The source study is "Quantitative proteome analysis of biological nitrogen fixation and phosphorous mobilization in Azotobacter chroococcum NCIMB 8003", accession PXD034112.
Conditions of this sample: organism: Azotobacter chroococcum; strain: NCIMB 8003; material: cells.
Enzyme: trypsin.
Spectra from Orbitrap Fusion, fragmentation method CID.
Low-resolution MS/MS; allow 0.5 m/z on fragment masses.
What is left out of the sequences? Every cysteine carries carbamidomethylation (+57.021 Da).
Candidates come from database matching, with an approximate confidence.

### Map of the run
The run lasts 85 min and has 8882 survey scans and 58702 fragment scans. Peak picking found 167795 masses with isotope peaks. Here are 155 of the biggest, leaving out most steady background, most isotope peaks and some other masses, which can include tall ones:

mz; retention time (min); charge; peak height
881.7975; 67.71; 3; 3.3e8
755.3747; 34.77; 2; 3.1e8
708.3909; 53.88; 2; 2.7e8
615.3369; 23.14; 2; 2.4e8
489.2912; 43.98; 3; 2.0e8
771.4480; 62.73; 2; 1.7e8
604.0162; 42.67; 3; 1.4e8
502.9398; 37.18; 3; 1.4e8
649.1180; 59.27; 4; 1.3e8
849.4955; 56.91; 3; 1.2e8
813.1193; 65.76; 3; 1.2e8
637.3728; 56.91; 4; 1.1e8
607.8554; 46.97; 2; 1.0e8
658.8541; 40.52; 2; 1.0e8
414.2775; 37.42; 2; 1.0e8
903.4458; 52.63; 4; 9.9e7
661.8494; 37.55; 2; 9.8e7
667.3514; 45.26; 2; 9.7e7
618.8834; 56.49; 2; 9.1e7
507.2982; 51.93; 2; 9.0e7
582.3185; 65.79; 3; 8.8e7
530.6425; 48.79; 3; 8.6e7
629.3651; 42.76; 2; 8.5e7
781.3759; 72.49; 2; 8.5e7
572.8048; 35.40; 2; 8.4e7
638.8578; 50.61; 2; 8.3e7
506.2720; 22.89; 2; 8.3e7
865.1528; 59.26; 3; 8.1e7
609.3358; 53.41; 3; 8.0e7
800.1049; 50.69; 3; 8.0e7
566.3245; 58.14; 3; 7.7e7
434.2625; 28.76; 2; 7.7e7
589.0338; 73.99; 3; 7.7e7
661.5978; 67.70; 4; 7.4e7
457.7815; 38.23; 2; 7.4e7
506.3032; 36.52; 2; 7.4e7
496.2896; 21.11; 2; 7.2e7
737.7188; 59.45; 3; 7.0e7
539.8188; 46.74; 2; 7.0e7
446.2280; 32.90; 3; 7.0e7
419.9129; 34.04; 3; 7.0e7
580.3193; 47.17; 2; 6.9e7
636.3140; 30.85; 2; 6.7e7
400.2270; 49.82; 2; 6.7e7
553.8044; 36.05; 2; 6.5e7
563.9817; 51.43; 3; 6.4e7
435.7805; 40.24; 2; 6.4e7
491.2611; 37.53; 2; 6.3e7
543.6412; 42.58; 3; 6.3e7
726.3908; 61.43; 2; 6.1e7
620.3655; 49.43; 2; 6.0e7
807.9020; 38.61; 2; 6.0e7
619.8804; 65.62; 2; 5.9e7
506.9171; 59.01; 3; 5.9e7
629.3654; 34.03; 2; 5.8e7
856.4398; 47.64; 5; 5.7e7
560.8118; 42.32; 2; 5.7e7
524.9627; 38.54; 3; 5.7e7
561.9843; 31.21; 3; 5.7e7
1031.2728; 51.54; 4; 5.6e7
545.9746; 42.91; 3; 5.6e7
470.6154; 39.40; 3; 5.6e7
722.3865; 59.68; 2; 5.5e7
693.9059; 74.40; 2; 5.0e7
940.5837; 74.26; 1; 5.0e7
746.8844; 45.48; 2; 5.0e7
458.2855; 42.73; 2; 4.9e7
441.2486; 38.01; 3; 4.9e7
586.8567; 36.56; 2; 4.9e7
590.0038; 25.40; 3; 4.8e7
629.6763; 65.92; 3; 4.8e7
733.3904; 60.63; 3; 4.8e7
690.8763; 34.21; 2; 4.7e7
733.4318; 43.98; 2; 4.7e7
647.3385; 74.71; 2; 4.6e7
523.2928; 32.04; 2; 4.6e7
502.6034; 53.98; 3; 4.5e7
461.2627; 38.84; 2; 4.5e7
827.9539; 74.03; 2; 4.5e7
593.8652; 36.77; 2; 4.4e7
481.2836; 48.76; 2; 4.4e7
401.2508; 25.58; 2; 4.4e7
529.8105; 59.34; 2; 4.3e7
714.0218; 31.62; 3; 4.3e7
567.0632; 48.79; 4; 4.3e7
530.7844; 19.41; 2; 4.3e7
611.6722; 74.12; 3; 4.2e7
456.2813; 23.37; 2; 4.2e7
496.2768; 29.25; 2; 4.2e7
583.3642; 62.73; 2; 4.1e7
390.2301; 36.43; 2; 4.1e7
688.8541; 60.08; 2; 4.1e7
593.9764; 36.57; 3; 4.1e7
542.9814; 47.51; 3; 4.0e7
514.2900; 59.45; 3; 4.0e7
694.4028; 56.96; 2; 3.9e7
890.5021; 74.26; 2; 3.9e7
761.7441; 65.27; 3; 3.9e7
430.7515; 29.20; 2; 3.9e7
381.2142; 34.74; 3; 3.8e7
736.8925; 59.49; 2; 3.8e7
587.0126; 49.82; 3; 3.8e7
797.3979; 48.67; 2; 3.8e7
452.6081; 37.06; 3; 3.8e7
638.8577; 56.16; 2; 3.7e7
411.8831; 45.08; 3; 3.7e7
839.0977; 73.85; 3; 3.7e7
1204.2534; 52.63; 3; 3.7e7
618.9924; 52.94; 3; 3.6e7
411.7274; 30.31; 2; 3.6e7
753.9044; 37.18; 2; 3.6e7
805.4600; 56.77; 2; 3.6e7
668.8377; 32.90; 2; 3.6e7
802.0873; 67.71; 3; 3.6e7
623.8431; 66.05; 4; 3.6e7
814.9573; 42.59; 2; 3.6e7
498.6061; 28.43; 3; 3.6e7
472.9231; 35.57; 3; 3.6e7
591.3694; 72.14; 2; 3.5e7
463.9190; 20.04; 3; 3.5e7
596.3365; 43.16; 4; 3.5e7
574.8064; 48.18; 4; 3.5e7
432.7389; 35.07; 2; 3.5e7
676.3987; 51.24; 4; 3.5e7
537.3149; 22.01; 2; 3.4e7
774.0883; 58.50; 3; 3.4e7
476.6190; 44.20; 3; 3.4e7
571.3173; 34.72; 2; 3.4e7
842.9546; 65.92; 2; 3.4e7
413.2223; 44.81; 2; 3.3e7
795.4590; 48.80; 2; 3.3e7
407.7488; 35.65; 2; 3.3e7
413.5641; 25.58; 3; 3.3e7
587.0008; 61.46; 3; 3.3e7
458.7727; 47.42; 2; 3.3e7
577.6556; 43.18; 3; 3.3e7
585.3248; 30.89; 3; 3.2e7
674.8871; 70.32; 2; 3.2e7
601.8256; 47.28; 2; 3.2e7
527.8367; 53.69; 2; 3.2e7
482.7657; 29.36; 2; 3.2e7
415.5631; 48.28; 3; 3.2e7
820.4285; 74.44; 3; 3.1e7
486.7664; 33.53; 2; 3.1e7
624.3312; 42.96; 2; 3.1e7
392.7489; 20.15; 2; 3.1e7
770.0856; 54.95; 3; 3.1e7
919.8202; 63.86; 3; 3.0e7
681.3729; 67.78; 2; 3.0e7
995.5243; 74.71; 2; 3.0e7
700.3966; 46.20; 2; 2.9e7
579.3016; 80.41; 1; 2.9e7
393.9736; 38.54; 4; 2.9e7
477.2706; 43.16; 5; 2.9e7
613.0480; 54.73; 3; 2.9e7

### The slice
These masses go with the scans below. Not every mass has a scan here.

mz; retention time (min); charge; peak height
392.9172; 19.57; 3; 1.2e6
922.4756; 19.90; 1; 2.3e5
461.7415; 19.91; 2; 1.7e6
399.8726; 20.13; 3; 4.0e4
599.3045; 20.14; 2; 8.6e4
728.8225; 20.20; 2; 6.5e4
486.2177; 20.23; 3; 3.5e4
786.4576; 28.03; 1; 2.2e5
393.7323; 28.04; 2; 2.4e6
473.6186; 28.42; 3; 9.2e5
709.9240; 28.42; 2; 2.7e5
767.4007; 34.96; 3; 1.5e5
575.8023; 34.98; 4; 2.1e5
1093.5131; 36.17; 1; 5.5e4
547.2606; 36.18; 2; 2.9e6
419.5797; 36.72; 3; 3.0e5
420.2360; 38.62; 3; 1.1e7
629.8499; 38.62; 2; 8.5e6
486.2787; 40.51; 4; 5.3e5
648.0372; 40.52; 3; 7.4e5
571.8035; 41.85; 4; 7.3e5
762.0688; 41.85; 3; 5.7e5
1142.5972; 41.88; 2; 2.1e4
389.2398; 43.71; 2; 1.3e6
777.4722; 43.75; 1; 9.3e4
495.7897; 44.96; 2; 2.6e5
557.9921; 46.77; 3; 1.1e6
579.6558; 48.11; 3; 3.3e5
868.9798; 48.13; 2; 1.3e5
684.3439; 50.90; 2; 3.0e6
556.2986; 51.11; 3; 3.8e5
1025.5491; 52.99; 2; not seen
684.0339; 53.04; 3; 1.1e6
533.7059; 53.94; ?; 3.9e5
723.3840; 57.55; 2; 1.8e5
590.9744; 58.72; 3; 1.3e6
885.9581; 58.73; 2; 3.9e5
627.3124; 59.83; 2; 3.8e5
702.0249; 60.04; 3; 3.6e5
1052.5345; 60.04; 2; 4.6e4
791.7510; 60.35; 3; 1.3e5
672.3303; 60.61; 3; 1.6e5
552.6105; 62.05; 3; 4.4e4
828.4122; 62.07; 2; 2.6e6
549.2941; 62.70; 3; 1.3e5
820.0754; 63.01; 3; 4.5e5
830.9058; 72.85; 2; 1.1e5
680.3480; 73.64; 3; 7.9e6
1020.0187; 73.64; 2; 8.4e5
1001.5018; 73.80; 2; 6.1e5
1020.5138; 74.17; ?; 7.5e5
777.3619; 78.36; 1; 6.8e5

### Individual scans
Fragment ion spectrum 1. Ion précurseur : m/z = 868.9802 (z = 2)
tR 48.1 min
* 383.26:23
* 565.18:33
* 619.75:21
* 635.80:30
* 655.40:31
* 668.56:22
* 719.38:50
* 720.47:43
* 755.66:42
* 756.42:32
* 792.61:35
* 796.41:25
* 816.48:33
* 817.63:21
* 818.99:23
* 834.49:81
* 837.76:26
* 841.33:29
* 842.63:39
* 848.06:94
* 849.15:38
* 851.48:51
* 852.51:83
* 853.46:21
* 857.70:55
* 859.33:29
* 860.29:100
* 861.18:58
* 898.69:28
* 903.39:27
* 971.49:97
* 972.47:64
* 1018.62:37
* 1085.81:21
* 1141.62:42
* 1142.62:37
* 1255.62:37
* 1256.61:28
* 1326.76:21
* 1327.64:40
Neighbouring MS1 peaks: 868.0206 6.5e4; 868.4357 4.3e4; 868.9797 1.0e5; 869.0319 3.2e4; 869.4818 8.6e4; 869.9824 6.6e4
Peaks accounted for: y6+ (719.38); y7+ (834.49); y8+ (971.49); y10+ (1141.62); y11+ (1255.62); y12+ (1326.76); b10+ (1018.62); a4+ (383.26); precursor-H2O++ (860.29); y8+ 13C (972.47); y10+ 13C (1142.62); y11+ 13C (1256.61)
ID: ILALANGIHDSNTLER, 99%

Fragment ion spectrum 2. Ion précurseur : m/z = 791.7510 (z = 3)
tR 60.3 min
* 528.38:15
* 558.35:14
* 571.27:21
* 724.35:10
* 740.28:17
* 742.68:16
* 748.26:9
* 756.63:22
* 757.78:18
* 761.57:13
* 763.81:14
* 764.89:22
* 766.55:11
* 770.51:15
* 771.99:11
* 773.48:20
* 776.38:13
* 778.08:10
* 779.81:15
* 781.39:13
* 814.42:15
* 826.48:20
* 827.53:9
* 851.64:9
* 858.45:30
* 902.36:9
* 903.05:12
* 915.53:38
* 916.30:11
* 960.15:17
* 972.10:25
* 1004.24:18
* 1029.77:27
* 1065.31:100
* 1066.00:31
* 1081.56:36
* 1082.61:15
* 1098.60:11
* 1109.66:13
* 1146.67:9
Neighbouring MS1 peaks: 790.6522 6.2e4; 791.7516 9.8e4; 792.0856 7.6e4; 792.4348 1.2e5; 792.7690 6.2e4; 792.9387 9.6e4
Peaks accounted for: y17++ (858.45); y18++ (915.53); y19++ (972.10); y20++ (1029.77); y21++ (1065.31); y22+++ (748.26)
ID: MLADIDGLQVVGQGSSGEEALRK, 60%; else none of these, 40%

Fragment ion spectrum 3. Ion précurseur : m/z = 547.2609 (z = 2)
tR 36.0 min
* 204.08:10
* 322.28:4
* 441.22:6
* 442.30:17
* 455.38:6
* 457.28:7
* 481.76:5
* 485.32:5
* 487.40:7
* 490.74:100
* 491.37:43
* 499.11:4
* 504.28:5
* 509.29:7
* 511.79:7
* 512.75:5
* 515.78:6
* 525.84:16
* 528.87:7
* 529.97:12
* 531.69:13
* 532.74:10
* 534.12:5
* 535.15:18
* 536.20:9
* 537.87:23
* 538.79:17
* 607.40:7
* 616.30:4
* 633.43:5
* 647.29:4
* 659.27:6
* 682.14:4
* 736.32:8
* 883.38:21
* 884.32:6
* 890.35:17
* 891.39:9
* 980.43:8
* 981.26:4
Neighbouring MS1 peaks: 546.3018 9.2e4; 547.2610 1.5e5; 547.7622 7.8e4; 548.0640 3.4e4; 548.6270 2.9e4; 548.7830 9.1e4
Peaks accounted for: y2+ (204.08); y5+ (607.40); y6+ (736.32); y7+ (883.38); y7++ (442.30); y8+ (980.43); y8++ (490.74); b4+ (487.40); b5+ (647.29); b7+ (890.35); y8-H2O++ (481.76); y7+ 13C (884.32); b7+ 13C (891.39); y8+ 13C (981.26)
ID: IPFECQDGK, 95%

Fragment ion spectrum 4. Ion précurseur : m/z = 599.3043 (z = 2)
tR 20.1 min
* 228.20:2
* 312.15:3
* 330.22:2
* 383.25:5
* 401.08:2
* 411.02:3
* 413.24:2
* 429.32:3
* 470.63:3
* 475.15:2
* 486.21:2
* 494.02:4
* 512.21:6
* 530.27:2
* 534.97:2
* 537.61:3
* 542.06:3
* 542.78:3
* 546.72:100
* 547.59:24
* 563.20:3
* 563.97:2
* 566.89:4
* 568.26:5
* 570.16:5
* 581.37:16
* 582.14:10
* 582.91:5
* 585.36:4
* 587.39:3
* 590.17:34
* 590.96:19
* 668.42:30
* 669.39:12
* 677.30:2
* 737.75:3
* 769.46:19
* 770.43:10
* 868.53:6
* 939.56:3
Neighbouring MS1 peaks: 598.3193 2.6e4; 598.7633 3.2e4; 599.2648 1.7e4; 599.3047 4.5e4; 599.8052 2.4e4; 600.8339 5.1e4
Peaks accounted for: y3+ (413.24); y6+ (668.42); y7+ (769.46); y8+ (868.53); y9+ (939.56); b3+ (330.22); b4+ (429.32); b5+ (530.27); b3-H2O+ (312.15); precursor-H2O++ (590.17); y6+ 13C (669.39); y7+ 13C (770.43)
ID: EEAVTPSAHTR, 98%

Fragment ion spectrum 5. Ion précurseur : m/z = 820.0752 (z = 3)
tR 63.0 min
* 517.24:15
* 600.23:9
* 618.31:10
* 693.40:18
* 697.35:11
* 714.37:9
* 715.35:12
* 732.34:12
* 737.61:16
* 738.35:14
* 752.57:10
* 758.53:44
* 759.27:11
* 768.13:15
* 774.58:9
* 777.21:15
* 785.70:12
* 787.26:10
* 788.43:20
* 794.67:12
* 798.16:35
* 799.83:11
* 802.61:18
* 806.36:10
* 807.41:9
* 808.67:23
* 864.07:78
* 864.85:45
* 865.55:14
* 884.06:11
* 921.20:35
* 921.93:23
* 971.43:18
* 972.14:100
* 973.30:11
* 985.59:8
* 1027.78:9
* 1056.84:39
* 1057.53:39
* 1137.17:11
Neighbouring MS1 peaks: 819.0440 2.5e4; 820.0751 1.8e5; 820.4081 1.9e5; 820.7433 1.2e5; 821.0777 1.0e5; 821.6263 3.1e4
Peaks accounted for: y5+ (693.40); y6+ (806.36); y12++ (737.61); y14++ (864.07); y15++ (921.20); y16++ (971.43); y18++ (1056.84); y19+++ (758.53); b5+ (517.24); b6+ (618.31); b7+ (732.34); b9+ (985.59); y6-H2O+ (788.43); b6-H2O+ (600.23); b7-H2O+ (714.37); b7-NH3+ (715.35)
ID: DACGLTNPRPADQQQIEEIFR, 90%

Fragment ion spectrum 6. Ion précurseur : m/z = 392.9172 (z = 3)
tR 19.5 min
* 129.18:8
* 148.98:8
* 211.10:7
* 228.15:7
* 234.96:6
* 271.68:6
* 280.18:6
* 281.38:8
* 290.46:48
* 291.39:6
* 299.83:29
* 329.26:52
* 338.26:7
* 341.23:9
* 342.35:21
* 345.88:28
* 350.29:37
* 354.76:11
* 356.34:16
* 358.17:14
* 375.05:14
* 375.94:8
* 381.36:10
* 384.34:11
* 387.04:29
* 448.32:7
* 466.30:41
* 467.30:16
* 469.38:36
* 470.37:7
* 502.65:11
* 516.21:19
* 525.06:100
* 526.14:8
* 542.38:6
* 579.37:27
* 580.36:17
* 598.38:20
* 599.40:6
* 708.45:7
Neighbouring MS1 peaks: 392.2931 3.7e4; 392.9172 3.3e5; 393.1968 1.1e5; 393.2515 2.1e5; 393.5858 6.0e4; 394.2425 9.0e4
Peaks accounted for: none made
ID: no reliable match

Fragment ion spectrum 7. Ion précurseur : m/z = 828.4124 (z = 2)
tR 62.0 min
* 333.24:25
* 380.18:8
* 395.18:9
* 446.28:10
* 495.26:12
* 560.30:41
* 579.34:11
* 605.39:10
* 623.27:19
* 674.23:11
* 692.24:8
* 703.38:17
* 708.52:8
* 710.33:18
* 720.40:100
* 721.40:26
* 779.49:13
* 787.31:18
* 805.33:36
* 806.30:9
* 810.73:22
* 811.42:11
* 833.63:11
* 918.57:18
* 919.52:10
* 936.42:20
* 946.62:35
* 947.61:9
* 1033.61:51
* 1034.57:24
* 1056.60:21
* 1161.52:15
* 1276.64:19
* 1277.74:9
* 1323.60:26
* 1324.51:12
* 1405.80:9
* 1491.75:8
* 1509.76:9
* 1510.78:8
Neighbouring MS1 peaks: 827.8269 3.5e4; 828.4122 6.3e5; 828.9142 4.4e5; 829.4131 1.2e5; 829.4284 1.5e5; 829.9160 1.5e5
Peaks accounted for: y3+ (333.24); y4+ (446.28); y5+ (560.30); y6+ (720.40); y7+ (833.63); y8+ (946.62); y9+ (1033.61); y10+ (1161.52); y11+ (1276.64); y12+ (1405.80); b3+ (380.18); b4+ (495.26); b5+ (623.27); b6+ (710.33); b8+ (936.42); b11+ (1323.60); b13+ (1509.76); b5-H2O+ (605.39); b6-H2O+ (692.24); b7-H2O+ (805.33); b13-H2O+ (1491.75); y6-NH3+ or y12++ (703.38); y6+ 13C (721.40); y8+ 13C (947.61); y9+ 13C (1034.57); y11+ 13C (1277.74); b11+ 13C (1324.51); b13+ 13C (1510.78)
ID: SYEDQSLLCNLSVK, 99%

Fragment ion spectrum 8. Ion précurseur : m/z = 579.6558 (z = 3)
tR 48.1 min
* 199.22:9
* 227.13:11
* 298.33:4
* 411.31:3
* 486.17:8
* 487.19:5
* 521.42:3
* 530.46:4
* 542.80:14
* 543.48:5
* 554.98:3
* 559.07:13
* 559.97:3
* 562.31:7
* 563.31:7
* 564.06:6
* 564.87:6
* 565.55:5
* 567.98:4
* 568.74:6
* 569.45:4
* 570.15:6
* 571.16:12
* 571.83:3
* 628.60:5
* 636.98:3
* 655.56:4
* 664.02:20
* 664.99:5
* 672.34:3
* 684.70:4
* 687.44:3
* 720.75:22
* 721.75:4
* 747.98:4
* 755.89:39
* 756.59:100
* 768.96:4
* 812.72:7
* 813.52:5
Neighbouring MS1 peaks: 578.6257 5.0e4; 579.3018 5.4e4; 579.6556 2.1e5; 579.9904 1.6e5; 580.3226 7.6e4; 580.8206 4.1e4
Peaks accounted for: y8++ (486.17); y9++ (542.80); y10++ (571.16); y11++ (628.60); y12++ (664.02); y13++ (720.75); y14++ (755.89); y15++ (812.72); b2+ (227.13); b3+ (298.33); b4+ (411.31); a2+ (199.22)
ID: ILALANGIHDSNTLER, 99%

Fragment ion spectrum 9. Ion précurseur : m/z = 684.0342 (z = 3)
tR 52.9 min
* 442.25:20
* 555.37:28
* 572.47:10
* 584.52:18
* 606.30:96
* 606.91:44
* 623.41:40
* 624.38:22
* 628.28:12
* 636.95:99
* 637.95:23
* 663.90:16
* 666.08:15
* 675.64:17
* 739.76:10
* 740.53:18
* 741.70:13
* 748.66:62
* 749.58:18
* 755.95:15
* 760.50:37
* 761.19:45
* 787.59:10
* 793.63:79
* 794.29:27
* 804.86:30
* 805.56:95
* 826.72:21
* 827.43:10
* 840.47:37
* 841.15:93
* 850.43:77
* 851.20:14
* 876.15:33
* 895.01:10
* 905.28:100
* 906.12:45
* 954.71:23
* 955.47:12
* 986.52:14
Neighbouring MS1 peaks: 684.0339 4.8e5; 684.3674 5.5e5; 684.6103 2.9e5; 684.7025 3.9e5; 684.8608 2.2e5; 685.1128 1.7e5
Peaks accounted for: y5+ (623.41); y13++ (748.66); y14++ (804.86); y15++ (840.47); y16++ (905.28); y17++ (954.71); y17+++ (636.95); b5+ (442.25); b6+ (555.37); b17++ (895.01)
ID: AAVEAIQPGAYDKLPYTSR, 90%

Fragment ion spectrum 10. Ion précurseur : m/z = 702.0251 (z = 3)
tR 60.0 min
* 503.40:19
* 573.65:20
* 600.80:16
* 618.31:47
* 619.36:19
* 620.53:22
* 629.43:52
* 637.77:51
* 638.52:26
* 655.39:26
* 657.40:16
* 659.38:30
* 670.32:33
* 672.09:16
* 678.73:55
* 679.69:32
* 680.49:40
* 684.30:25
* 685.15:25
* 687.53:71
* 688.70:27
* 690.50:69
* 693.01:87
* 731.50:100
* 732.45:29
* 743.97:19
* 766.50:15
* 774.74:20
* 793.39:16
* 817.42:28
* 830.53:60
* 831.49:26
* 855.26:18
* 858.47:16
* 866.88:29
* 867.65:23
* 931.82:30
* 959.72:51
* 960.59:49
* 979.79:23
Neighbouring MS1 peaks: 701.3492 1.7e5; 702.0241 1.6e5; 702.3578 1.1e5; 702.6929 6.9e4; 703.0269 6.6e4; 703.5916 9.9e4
Peaks accounted for: y4+ (503.40); y5+ (618.31); y6+ (731.50); y7+ (830.53); y8+ (959.72); y13++ (793.39); y14++ (866.88); y15++ (931.82); b10++ (573.65); b11++ (637.77); b12++ (687.53); b13++ (743.97); b17++ (979.79); y17+++ or b12-H2O++ (678.73); y5+ 13C (619.36); y6+ 13C (732.45); y7+ 13C (831.49)
ID: ANGEFDRLNQEVLDEVQK, 99%

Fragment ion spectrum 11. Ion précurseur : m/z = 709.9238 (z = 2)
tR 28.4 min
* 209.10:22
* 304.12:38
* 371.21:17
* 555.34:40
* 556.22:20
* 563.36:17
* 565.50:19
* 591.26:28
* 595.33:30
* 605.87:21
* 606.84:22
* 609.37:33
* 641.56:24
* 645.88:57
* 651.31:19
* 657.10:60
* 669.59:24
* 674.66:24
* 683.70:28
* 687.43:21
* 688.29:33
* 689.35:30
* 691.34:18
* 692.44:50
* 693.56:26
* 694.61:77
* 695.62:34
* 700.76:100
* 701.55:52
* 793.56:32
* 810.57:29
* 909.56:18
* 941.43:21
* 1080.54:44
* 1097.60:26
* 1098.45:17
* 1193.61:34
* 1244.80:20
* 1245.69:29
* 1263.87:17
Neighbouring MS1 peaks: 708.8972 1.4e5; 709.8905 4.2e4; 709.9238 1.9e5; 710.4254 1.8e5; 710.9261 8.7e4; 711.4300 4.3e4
Peaks accounted for: y3+ (371.21); y7+ (810.57); y8+ (909.56); y10+ (1097.60); y11++ (605.87); y12++ (641.56); b2+ (209.10); b6+ (609.37); b12+ (1244.80); y12-H2O+ (1263.87); b3-H2O+ (304.12); b6-H2O+ (591.26); precursor-H2O++ (700.76); y10+ 13C (1098.45)
ID: HAISTVVPSRPVR, 99%

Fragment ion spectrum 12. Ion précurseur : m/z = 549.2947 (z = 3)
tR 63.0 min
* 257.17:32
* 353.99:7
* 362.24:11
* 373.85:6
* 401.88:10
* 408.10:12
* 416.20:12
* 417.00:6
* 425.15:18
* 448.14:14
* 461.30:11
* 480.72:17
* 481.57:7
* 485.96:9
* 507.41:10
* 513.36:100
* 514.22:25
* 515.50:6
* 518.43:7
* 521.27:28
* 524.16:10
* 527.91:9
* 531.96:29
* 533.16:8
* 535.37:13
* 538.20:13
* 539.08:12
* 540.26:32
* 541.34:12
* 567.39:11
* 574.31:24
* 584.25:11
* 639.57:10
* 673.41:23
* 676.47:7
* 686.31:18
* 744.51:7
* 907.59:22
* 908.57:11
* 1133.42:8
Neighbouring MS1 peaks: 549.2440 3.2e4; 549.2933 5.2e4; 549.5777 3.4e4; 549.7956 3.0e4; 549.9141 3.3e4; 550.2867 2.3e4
Peaks accounted for: y5+ (513.36); y5++ (257.17); y6+ (676.47); y9++ (480.72); b7+ (744.51); b9++ (485.96); b10+ (1133.42); b10++ (567.39); y5+ 13C (514.22)
ID: RCGDPTGLLYALGPR, 65%; else none of these, 35%

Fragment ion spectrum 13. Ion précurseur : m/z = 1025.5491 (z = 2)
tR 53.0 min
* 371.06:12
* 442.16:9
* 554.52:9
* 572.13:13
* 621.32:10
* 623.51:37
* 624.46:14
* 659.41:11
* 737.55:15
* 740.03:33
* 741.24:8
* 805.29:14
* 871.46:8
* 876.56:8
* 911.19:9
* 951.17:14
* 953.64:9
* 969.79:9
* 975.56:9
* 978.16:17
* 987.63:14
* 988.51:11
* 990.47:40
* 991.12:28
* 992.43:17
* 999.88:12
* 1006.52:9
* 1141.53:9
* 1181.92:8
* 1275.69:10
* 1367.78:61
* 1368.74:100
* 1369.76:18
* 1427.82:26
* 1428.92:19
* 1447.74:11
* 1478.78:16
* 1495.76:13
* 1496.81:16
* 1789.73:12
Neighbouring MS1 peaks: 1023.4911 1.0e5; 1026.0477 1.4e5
The same neutral mass as scan 9, in a different charge state and at about the same time. Shared peaks include that scan's b5+, y5+ and y14++.
Peaks accounted for: y5+ (623.51); y9++ (572.13); y12+ (1367.78); y13+ (1495.76); y14++ (805.29); y18++ (990.47); b5+ (442.16); b14+ (1427.82); y13-NH3+ (1478.78); y5+ 13C (624.46); b14+ 13C (1428.92)
ID: AAVEAIQPGAYDKLPYTSR, 90%

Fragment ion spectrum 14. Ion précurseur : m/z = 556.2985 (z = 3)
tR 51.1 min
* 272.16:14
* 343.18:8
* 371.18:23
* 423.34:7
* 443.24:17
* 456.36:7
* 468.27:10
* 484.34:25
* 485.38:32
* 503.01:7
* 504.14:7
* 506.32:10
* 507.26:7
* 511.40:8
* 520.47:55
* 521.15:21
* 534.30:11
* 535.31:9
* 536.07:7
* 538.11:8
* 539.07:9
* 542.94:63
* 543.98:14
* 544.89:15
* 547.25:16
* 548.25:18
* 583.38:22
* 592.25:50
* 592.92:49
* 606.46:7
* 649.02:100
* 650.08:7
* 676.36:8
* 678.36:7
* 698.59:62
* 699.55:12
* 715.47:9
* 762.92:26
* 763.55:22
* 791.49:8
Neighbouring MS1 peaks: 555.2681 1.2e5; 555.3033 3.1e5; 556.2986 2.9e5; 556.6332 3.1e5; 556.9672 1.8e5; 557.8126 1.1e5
Peaks accounted for: y8++ (485.38); y9++ (542.94); y10++ (592.25); y11++ (649.02); y12++ (698.59); y13++ (762.92); b3+ (272.16); b4+ (371.18); b5+ (484.34); b6+ (583.38); y4-H2O+ (506.32); a4+ (343.18); a5+ (456.36)
ID: AAEVLVDGEQMHLVR, 99%

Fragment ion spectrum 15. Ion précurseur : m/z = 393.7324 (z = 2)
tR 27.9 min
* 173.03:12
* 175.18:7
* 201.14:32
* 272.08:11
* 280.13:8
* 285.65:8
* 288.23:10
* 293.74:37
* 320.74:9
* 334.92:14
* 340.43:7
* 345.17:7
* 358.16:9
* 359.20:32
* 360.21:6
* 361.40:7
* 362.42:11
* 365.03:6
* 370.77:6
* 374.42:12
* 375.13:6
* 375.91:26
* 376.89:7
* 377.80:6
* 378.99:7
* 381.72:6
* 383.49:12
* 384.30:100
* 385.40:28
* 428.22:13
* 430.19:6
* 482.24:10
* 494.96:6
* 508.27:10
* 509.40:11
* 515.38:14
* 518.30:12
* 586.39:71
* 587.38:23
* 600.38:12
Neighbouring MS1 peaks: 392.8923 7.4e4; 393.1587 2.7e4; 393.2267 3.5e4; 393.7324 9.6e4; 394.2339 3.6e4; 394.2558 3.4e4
Peaks accounted for: y1+ (175.18); y2+ (288.23); y3+ (359.20); y5+ (515.38); y6+ (586.39); y6++ (293.74); b2+ (201.14); b3+ (272.08); b5+ (428.22); a2+ (173.03); precursor-H2O++ (384.30); y3+ 13C (360.21); y6+ 13C (587.38)
ID: AEAGVALR, 85%; else none of these, 15%

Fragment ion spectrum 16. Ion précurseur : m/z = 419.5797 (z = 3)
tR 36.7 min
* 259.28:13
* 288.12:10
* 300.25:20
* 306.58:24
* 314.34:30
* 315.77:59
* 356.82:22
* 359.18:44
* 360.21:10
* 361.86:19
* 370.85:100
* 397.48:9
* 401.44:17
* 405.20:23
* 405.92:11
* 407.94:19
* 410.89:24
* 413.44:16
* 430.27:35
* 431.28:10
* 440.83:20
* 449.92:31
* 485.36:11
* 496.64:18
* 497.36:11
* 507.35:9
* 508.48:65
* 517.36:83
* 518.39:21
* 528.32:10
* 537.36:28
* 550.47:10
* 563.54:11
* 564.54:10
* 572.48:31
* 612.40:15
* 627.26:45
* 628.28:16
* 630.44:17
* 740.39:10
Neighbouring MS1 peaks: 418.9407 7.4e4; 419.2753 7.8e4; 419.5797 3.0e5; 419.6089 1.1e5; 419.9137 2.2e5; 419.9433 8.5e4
Peaks accounted for: y2+ (288.12); y3+ (359.18); y4+ (430.27); y5+ (517.36); y5++ (259.28); y6+ (630.44); y6++ (315.77); b5+ (528.32); b6+ (627.26); b6++ (314.34); b7+ (740.39); b7++ (370.85); b9++ (449.92); b10++ (485.36); y3+ 13C (360.21); y4+ 13C (431.28); y5+ 13C (518.39); b6+ 13C (628.28)
ID: GRQEGVLSAALR, 95%

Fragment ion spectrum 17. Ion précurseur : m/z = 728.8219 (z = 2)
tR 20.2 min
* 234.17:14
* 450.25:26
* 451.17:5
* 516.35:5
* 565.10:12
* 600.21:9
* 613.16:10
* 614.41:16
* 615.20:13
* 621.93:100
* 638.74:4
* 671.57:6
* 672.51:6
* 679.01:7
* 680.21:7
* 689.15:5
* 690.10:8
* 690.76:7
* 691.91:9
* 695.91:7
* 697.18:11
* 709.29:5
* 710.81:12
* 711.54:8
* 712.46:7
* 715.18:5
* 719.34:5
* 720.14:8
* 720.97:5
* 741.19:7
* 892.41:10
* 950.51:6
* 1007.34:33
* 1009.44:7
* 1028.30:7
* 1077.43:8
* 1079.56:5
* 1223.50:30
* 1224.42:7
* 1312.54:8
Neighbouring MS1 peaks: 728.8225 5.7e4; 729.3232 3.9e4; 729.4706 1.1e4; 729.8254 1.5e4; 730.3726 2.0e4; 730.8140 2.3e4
Peaks accounted for: y2+ (234.17); y4+ (450.25); y5+ (565.10); y8+ (950.51); y9+ (1079.56); y10++ (621.93); b7+ (892.41); b8+ (1007.34); b10+ (1223.50); b9-NH3+ (1077.43); precursor-H2O++ (720.14); y4+ 13C (451.17); b10+ 13C (1224.42)
ID: VDYENRDDSESK, 99%

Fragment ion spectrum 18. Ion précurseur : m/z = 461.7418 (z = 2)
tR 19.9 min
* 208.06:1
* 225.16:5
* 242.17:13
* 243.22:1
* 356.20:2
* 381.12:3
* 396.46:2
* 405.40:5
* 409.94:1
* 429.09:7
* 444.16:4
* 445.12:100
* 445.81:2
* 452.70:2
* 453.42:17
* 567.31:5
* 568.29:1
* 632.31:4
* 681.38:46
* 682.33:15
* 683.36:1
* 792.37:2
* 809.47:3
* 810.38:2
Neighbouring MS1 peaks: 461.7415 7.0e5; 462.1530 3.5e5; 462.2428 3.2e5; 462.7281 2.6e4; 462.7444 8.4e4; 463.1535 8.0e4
Peaks accounted for: y3+ (381.12); y5+ (567.31); y6+ (681.38); y7+ (809.47); y7++ (405.40); b2+ (242.17); b3+ (356.20); y7-NH3+ (792.37); b2-NH3+ (225.16); y5+ 13C (568.29); y6+ 13C (682.33)
ID: IQNGEYAK, 99%

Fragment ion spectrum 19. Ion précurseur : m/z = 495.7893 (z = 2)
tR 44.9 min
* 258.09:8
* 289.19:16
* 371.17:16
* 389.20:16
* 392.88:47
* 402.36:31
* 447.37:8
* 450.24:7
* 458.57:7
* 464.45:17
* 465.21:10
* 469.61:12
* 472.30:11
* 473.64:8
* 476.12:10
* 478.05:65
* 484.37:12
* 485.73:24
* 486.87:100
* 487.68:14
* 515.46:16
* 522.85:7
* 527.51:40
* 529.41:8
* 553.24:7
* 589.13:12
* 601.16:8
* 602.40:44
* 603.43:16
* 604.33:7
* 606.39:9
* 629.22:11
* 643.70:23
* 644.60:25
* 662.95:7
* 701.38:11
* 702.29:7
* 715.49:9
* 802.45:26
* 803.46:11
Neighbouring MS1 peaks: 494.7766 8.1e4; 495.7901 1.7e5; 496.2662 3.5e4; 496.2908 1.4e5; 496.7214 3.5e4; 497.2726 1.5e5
Peaks accounted for: y2+ (289.19); y3+ (402.36); y4+ (515.46); y5+ (602.40); y6+ (715.49); y7+ (802.45); b4+ (389.20); b5+ (476.12); y7-H2O++ (392.88); b3-H2O+ (258.09); b4-H2O+ (371.17); precursor-H2O++ (486.87); y5+ 13C (603.43); y7+ 13C (803.46)
ID: TSSLSILNR, 99%

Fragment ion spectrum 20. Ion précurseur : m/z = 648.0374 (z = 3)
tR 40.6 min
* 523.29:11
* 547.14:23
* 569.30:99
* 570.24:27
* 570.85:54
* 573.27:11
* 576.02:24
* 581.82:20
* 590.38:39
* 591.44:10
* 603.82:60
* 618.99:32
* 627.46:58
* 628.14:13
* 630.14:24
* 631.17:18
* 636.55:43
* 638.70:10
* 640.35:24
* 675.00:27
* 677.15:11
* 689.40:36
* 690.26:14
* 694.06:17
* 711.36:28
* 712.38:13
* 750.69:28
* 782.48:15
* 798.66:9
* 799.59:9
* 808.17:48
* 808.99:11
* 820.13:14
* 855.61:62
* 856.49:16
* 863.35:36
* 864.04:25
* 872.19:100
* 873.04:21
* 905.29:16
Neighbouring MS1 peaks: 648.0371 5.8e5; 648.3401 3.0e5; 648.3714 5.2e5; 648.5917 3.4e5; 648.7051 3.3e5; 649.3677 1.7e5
Peaks accounted for: y5+ (590.38); y6+ (689.40); y11++ (630.14); y12++ (694.06); y13++ (750.69); y14++ (808.17); y15++ (872.19); b11++ (627.46); b12++ (677.15); y10++ or y5-NH3+ (573.27); y5+ 13C (591.44); y6+ 13C (690.26)
ID: AQQDLKLAQEKVSNTLR, 99%

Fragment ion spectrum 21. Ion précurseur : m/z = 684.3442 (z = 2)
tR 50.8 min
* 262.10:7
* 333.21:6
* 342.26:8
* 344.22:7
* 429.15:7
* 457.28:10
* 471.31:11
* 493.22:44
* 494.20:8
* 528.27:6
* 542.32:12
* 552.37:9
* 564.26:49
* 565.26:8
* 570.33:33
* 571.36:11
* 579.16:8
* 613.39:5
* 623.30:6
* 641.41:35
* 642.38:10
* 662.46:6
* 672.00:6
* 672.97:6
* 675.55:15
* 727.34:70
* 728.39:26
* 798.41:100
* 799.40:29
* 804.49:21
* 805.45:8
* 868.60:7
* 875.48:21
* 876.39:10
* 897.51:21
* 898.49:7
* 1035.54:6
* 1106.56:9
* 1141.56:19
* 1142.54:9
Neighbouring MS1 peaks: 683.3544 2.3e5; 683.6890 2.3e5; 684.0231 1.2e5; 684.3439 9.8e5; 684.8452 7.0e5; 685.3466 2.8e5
Peaks accounted for: y2+ (262.10); y3+ (333.21); y4+ (493.22); y5+ (564.26); y6+ (727.34); y7+ (798.41); y8+ (897.51); y10+ (1141.56); b3+ (342.26); b4+ (471.31); b5+ (570.33); b6+ (641.41); b7+ (804.49); b8+ (875.48); b9+ (1035.54); b10+ (1106.56); b5-H2O+ (552.37); b6-H2O+ (623.30); a5+ (542.32); a6+ (613.39); precursor-H2O++ (675.55); y4+ 13C (494.20); y5+ 13C (565.26); b5+ 13C (571.36); b6+ 13C (642.38); y6+ 13C (728.39); y7+ 13C (799.40); b7+ 13C (805.45); b8+ 13C (876.39); y8+ 13C (898.49); y10+ 13C (1142.54)
ID: LLDEVAYACASR, 99%

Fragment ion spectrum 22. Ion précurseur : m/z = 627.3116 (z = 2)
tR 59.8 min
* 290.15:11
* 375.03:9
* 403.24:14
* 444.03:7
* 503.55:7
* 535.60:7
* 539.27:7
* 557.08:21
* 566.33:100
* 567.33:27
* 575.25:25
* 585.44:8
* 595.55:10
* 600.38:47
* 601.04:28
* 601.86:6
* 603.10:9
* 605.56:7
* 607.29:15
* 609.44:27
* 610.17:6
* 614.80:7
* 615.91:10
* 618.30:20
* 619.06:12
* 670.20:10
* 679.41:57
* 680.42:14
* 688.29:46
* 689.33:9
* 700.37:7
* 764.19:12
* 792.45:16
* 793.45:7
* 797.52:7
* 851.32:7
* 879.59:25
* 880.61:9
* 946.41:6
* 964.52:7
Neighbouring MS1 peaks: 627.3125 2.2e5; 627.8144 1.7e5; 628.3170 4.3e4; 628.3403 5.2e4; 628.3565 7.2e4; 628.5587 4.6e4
Peaks accounted for: y2+ (290.15); y3+ (403.24); y4+ (566.33); y5+ (679.41); y6+ (792.45); y7+ (879.59); b4+ (375.03); b6+ (575.25); b7+ (688.29); b8+ (851.32); b9+ (964.52); b5-H2O+ (444.03); b9-H2O+ (946.41); precursor-H2O++ (618.30); y4+ 13C (567.33); y5+ 13C (680.42); b7+ 13C (689.33); y6+ 13C (793.45); y7+ 13C (880.61)
ID: DDGSSLIYIDR, 99%

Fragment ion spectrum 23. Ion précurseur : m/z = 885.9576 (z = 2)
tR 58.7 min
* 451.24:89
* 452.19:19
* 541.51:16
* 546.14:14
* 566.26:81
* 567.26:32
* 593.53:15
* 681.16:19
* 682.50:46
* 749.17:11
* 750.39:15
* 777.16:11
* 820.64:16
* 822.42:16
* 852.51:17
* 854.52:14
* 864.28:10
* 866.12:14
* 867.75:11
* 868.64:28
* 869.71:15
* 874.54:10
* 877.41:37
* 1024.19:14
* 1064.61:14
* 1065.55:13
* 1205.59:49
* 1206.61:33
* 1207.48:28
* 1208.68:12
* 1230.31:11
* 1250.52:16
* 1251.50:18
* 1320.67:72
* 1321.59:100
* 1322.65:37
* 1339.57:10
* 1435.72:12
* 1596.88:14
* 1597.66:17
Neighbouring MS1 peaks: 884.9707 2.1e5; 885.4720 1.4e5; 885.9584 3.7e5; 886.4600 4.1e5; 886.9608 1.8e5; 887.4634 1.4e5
Peaks accounted for: y3+ (451.24); y4+ (566.26); y5+ (681.16); y8++ (541.51); b11+ (1205.59); b12+ (1320.67); b14+ (1596.88); y10-NH3+ (1250.52); y11-NH3+ (1321.59); y3+ 13C (452.19); y4+ 13C (567.26); b11+ 13C (1206.61); y11-NH3+ 13C (1322.65)
ID: YGVIAGEMIRDDIYR, 90%

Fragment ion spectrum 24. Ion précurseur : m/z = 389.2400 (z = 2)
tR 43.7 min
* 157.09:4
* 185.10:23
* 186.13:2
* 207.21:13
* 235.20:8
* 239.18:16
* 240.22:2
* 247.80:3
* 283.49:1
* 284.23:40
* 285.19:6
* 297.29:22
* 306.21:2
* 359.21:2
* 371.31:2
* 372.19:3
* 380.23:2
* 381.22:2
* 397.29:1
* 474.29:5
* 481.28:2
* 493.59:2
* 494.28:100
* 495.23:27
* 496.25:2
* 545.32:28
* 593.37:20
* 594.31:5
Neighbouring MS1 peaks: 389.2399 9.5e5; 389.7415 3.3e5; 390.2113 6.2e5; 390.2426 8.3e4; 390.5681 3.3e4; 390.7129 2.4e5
Peaks accounted for: y5+ (494.28); y5++ (247.80); y6+ (593.37); y6++ (297.29); b2+ (185.10); b3+ (284.23); a2+ (157.09); y5+ 13C (495.23); y6+ 13C (594.31)
ID: LAVPGALH, 90%

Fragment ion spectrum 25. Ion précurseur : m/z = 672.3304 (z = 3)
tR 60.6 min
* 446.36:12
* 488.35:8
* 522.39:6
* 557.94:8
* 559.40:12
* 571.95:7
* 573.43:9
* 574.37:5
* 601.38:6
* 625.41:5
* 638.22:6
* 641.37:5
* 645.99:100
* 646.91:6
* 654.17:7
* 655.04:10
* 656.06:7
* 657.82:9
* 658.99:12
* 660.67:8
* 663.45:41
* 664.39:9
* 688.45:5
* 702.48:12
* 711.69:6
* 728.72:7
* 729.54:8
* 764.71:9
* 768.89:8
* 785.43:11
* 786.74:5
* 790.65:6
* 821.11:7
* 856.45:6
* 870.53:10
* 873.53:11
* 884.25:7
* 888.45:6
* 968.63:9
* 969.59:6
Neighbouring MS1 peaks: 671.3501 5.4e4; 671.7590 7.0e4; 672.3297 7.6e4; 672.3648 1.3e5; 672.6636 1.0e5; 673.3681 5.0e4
Peaks accounted for: y4+ (446.36); y5+ (559.40); y6+ (688.45); y8+ (873.53); b9++ (522.39); b10++ (571.95); b16++ (870.53); y12-H2O++ (663.45); b7+ or b14++ (785.43)
ID: GHESCTLEEVGQEIGLTR, 90%

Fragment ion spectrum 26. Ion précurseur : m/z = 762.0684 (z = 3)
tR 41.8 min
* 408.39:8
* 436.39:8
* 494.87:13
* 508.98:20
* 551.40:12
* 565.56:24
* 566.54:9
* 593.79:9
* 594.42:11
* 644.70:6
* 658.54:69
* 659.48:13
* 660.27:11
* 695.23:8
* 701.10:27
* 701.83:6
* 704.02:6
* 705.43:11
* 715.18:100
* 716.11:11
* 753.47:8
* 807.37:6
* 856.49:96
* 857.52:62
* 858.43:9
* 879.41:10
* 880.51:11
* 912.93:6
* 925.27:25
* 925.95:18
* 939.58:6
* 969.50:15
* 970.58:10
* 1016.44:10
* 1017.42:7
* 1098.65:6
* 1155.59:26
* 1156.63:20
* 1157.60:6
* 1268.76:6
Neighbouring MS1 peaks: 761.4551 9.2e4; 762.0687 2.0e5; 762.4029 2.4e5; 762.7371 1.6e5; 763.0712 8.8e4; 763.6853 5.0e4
Peaks accounted for: y7+ (856.49); y8+ (969.50); y9+ (1098.65); y10+ (1155.59); y11+ (1268.76); y16++ (925.27); b8+ (879.41); b9+ (1016.44); b9++ (508.98); b10++ (565.56); b11++ (593.79); b12++ (658.54); b13++ (715.18); y7+ 13C (857.52); y8+ 13C (970.58); b9+ 13C (1017.42); y10+ 13C (1156.63)
ID: ALNHPSMQHLGELPVQQQTR, 90%

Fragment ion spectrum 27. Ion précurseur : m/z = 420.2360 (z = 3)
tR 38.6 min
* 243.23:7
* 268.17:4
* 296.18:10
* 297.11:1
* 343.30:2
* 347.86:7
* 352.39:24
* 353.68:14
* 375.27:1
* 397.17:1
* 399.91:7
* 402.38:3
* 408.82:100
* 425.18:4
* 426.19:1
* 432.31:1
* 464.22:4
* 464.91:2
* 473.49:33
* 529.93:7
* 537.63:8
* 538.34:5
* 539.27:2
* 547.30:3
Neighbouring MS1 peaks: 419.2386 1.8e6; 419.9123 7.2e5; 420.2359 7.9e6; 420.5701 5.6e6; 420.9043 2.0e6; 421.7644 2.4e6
Peaks accounted for: y5+ (547.30); y6++ (352.39); y7++ (408.82); y8++ (473.49); y9++ (529.93); y9+++ (353.68); b3-H2O+ (296.18); b4-H2O+ (425.18); b5-H2O+ (538.34); b4-H2O+ 13C (426.19); b5-H2O+ 13C (539.27)
ID: EALELRDGSLR, 99%

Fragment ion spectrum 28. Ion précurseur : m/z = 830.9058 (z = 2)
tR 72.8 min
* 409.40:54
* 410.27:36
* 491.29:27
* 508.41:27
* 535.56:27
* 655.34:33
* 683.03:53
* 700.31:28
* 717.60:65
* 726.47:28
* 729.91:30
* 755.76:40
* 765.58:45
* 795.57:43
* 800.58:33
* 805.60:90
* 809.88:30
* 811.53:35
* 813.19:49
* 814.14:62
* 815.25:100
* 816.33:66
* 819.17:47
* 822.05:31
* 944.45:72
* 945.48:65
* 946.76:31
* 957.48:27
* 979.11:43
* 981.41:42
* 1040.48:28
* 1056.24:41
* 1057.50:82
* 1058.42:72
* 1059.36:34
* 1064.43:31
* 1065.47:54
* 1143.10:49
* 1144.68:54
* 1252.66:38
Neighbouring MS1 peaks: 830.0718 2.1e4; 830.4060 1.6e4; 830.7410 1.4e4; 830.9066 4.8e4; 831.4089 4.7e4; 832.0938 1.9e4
Peaks accounted for: y3+ (409.40); y4+ (508.41); y5+ (655.34); y6+ (815.25); y7+ (944.45); y8+ (1057.50); y12++ (729.91); y13++ (765.58); b5+ (491.29); b7+ (717.60); b11+ (1252.66); y8-NH3+ (1040.48); b7-NH3+ (700.31); precursor-H2O++ (822.05); y6+ 13C (816.33)
ID: MASNSLLECFVYAR, 99%

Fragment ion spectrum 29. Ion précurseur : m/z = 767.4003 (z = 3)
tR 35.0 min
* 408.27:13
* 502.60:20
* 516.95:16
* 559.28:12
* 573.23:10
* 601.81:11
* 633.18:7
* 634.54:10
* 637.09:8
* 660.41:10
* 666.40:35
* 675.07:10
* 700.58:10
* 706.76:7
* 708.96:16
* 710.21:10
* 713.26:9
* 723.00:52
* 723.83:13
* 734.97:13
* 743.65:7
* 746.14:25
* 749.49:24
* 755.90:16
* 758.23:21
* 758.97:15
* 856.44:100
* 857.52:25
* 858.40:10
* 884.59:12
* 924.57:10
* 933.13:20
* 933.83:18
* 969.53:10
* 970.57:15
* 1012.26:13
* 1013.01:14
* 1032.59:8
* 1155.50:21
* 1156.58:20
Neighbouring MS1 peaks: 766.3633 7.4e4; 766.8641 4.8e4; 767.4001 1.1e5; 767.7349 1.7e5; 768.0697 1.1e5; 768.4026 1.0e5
Against scan 26, the neutral mass is about 16.00 Da heavier. The peaks in common include scan 26's y7+, y8+ and y10+. Shifted by that mass, divided by the ion's charge: scan 26's b9++ to 516.95, b10++ to 573.23, b11++ to 601.81, b12++ to 666.40, b13++ to 723.00.
Peaks accounted for: y5+ (660.41); y7+ (856.44); y8+ (969.53); y10+ (1155.50); y15++ (884.59); y16++ (933.13); y19+++ (743.65); b9++ (516.95); b10++ (573.23); b11++ (601.81); b12++ (666.40); b13++ (723.00); b17+++ (633.18); b18++ (1013.01); y7+ 13C (857.52)
ID: ALNHPSM[Oxidation]QHLGELPVQQQTR, 99%

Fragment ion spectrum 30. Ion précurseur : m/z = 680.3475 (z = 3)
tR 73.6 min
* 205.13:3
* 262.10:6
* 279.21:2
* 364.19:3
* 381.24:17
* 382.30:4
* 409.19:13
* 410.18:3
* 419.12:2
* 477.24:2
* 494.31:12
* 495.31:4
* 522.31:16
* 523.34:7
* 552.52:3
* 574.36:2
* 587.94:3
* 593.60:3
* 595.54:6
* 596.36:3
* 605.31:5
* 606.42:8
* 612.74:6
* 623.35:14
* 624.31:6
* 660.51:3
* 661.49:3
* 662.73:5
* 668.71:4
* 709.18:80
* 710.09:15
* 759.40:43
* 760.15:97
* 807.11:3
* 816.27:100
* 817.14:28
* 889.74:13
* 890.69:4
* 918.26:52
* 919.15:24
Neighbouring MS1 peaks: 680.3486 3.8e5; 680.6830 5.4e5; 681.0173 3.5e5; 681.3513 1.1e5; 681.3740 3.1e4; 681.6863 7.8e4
Peaks accounted for: y4+ (574.36); y9++ (552.52); y12++ (709.18); y13++ (759.40); y14++ (816.27); y15++ (889.74); y16++ (918.26); b2+ (205.13); b3+ (262.10); b4+ (409.19); b5+ (522.31); b6+ (623.35); b6-H2O+ (605.31); a4+ (381.24); a5+ (494.31); b4+ 13C (410.18); b5+ 13C (523.34); b6+ 13C (624.31)
ID: GFGFITPESGPDLFVHYR, 99%

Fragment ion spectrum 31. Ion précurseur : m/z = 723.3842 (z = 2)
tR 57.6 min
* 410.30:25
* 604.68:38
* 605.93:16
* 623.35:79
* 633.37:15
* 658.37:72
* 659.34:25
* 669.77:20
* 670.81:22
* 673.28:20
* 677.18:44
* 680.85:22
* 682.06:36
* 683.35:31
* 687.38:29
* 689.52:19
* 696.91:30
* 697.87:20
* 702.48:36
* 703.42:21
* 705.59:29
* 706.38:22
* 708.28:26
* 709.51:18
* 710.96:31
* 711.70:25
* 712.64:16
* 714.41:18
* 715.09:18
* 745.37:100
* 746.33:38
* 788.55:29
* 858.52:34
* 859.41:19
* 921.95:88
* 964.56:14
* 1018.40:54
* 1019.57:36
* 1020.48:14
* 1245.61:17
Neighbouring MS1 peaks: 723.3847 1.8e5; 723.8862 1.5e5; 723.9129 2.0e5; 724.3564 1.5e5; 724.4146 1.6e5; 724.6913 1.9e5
Peaks accounted for: y6+ (658.37); y7+ (745.37); y8+ (858.52); y9+ (1018.40); y12+ (1245.61); y12++ (623.35); b8+ (788.55); b5-H2O+ (410.30); b7-H2O+ (683.35); precursor-H2O++ (714.41); y6+ 13C (659.34); y7+ 13C (746.33); y8+ 13C (859.41); y9+ 13C (1019.57)
ID: TVGGLCLSPEGLSR, 90%

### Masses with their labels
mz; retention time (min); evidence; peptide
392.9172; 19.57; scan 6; no label
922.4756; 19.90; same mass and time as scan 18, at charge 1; IQNGEYAK
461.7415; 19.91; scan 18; IQNGEYAK
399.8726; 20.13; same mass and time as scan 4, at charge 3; EEAVTPSAHTR
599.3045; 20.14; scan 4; EEAVTPSAHTR
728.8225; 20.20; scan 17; VDYENRDDSESK
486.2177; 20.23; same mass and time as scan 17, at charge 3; VDYENRDDSESK
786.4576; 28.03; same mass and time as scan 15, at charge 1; AEAGVALR
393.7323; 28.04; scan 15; AEAGVALR
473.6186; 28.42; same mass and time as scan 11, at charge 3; HAISTVVPSRPVR
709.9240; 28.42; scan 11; HAISTVVPSRPVR
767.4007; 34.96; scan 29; ALNHPSM[Oxidation]QHLGELPVQQQTR
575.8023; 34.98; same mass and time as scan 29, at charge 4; ALNHPSM[Oxidation]QHLGELPVQQQTR
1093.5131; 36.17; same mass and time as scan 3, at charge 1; IPFECQDGK
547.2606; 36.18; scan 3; IPFECQDGK
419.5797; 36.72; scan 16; GRQEGVLSAALR
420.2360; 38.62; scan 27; EALELRDGSLR
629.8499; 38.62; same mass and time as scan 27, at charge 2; EALELRDGSLR
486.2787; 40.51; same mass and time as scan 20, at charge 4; AQQDLKLAQEKVSNTLR
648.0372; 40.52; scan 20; AQQDLKLAQEKVSNTLR
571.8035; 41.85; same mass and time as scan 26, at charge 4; ALNHPSMQHLGELPVQQQTR
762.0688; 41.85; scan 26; ALNHPSMQHLGELPVQQQTR
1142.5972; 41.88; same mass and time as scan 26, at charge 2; ALNHPSMQHLGELPVQQQTR
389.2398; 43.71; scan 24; LAVPGALH
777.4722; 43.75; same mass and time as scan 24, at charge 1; LAVPGALH
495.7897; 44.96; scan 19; TSSLSILNR
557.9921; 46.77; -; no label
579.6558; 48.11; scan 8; ILALANGIHDSNTLER
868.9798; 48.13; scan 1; ILALANGIHDSNTLER
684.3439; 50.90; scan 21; LLDEVAYACASR
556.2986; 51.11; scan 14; AAEVLVDGEQMHLVR
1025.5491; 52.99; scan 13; AAVEAIQPGAYDKLPYTSR
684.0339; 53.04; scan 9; AAVEAIQPGAYDKLPYTSR
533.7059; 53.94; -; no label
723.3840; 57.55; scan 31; TVGGLCLSPEGLSR
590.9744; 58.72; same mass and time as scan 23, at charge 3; YGVIAGEMIRDDIYR
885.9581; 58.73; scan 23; YGVIAGEMIRDDIYR
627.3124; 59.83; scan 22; DDGSSLIYIDR
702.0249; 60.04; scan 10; ANGEFDRLNQEVLDEVQK
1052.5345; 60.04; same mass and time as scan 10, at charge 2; ANGEFDRLNQEVLDEVQK
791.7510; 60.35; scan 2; MLADIDGLQVVGQGSSGEEALRK (uncertain)
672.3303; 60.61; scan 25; GHESCTLEEVGQEIGLTR
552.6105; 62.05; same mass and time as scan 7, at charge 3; SYEDQSLLCNLSVK
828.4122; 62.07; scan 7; SYEDQSLLCNLSVK
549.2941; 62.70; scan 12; RCGDPTGLLYALGPR (uncertain)
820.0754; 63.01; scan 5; DACGLTNPRPADQQQIEEIFR
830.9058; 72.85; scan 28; MASNSLLECFVYAR
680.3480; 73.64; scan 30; GFGFITPESGPDLFVHYR
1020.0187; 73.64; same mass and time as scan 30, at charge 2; GFGFITPESGPDLFVHYR
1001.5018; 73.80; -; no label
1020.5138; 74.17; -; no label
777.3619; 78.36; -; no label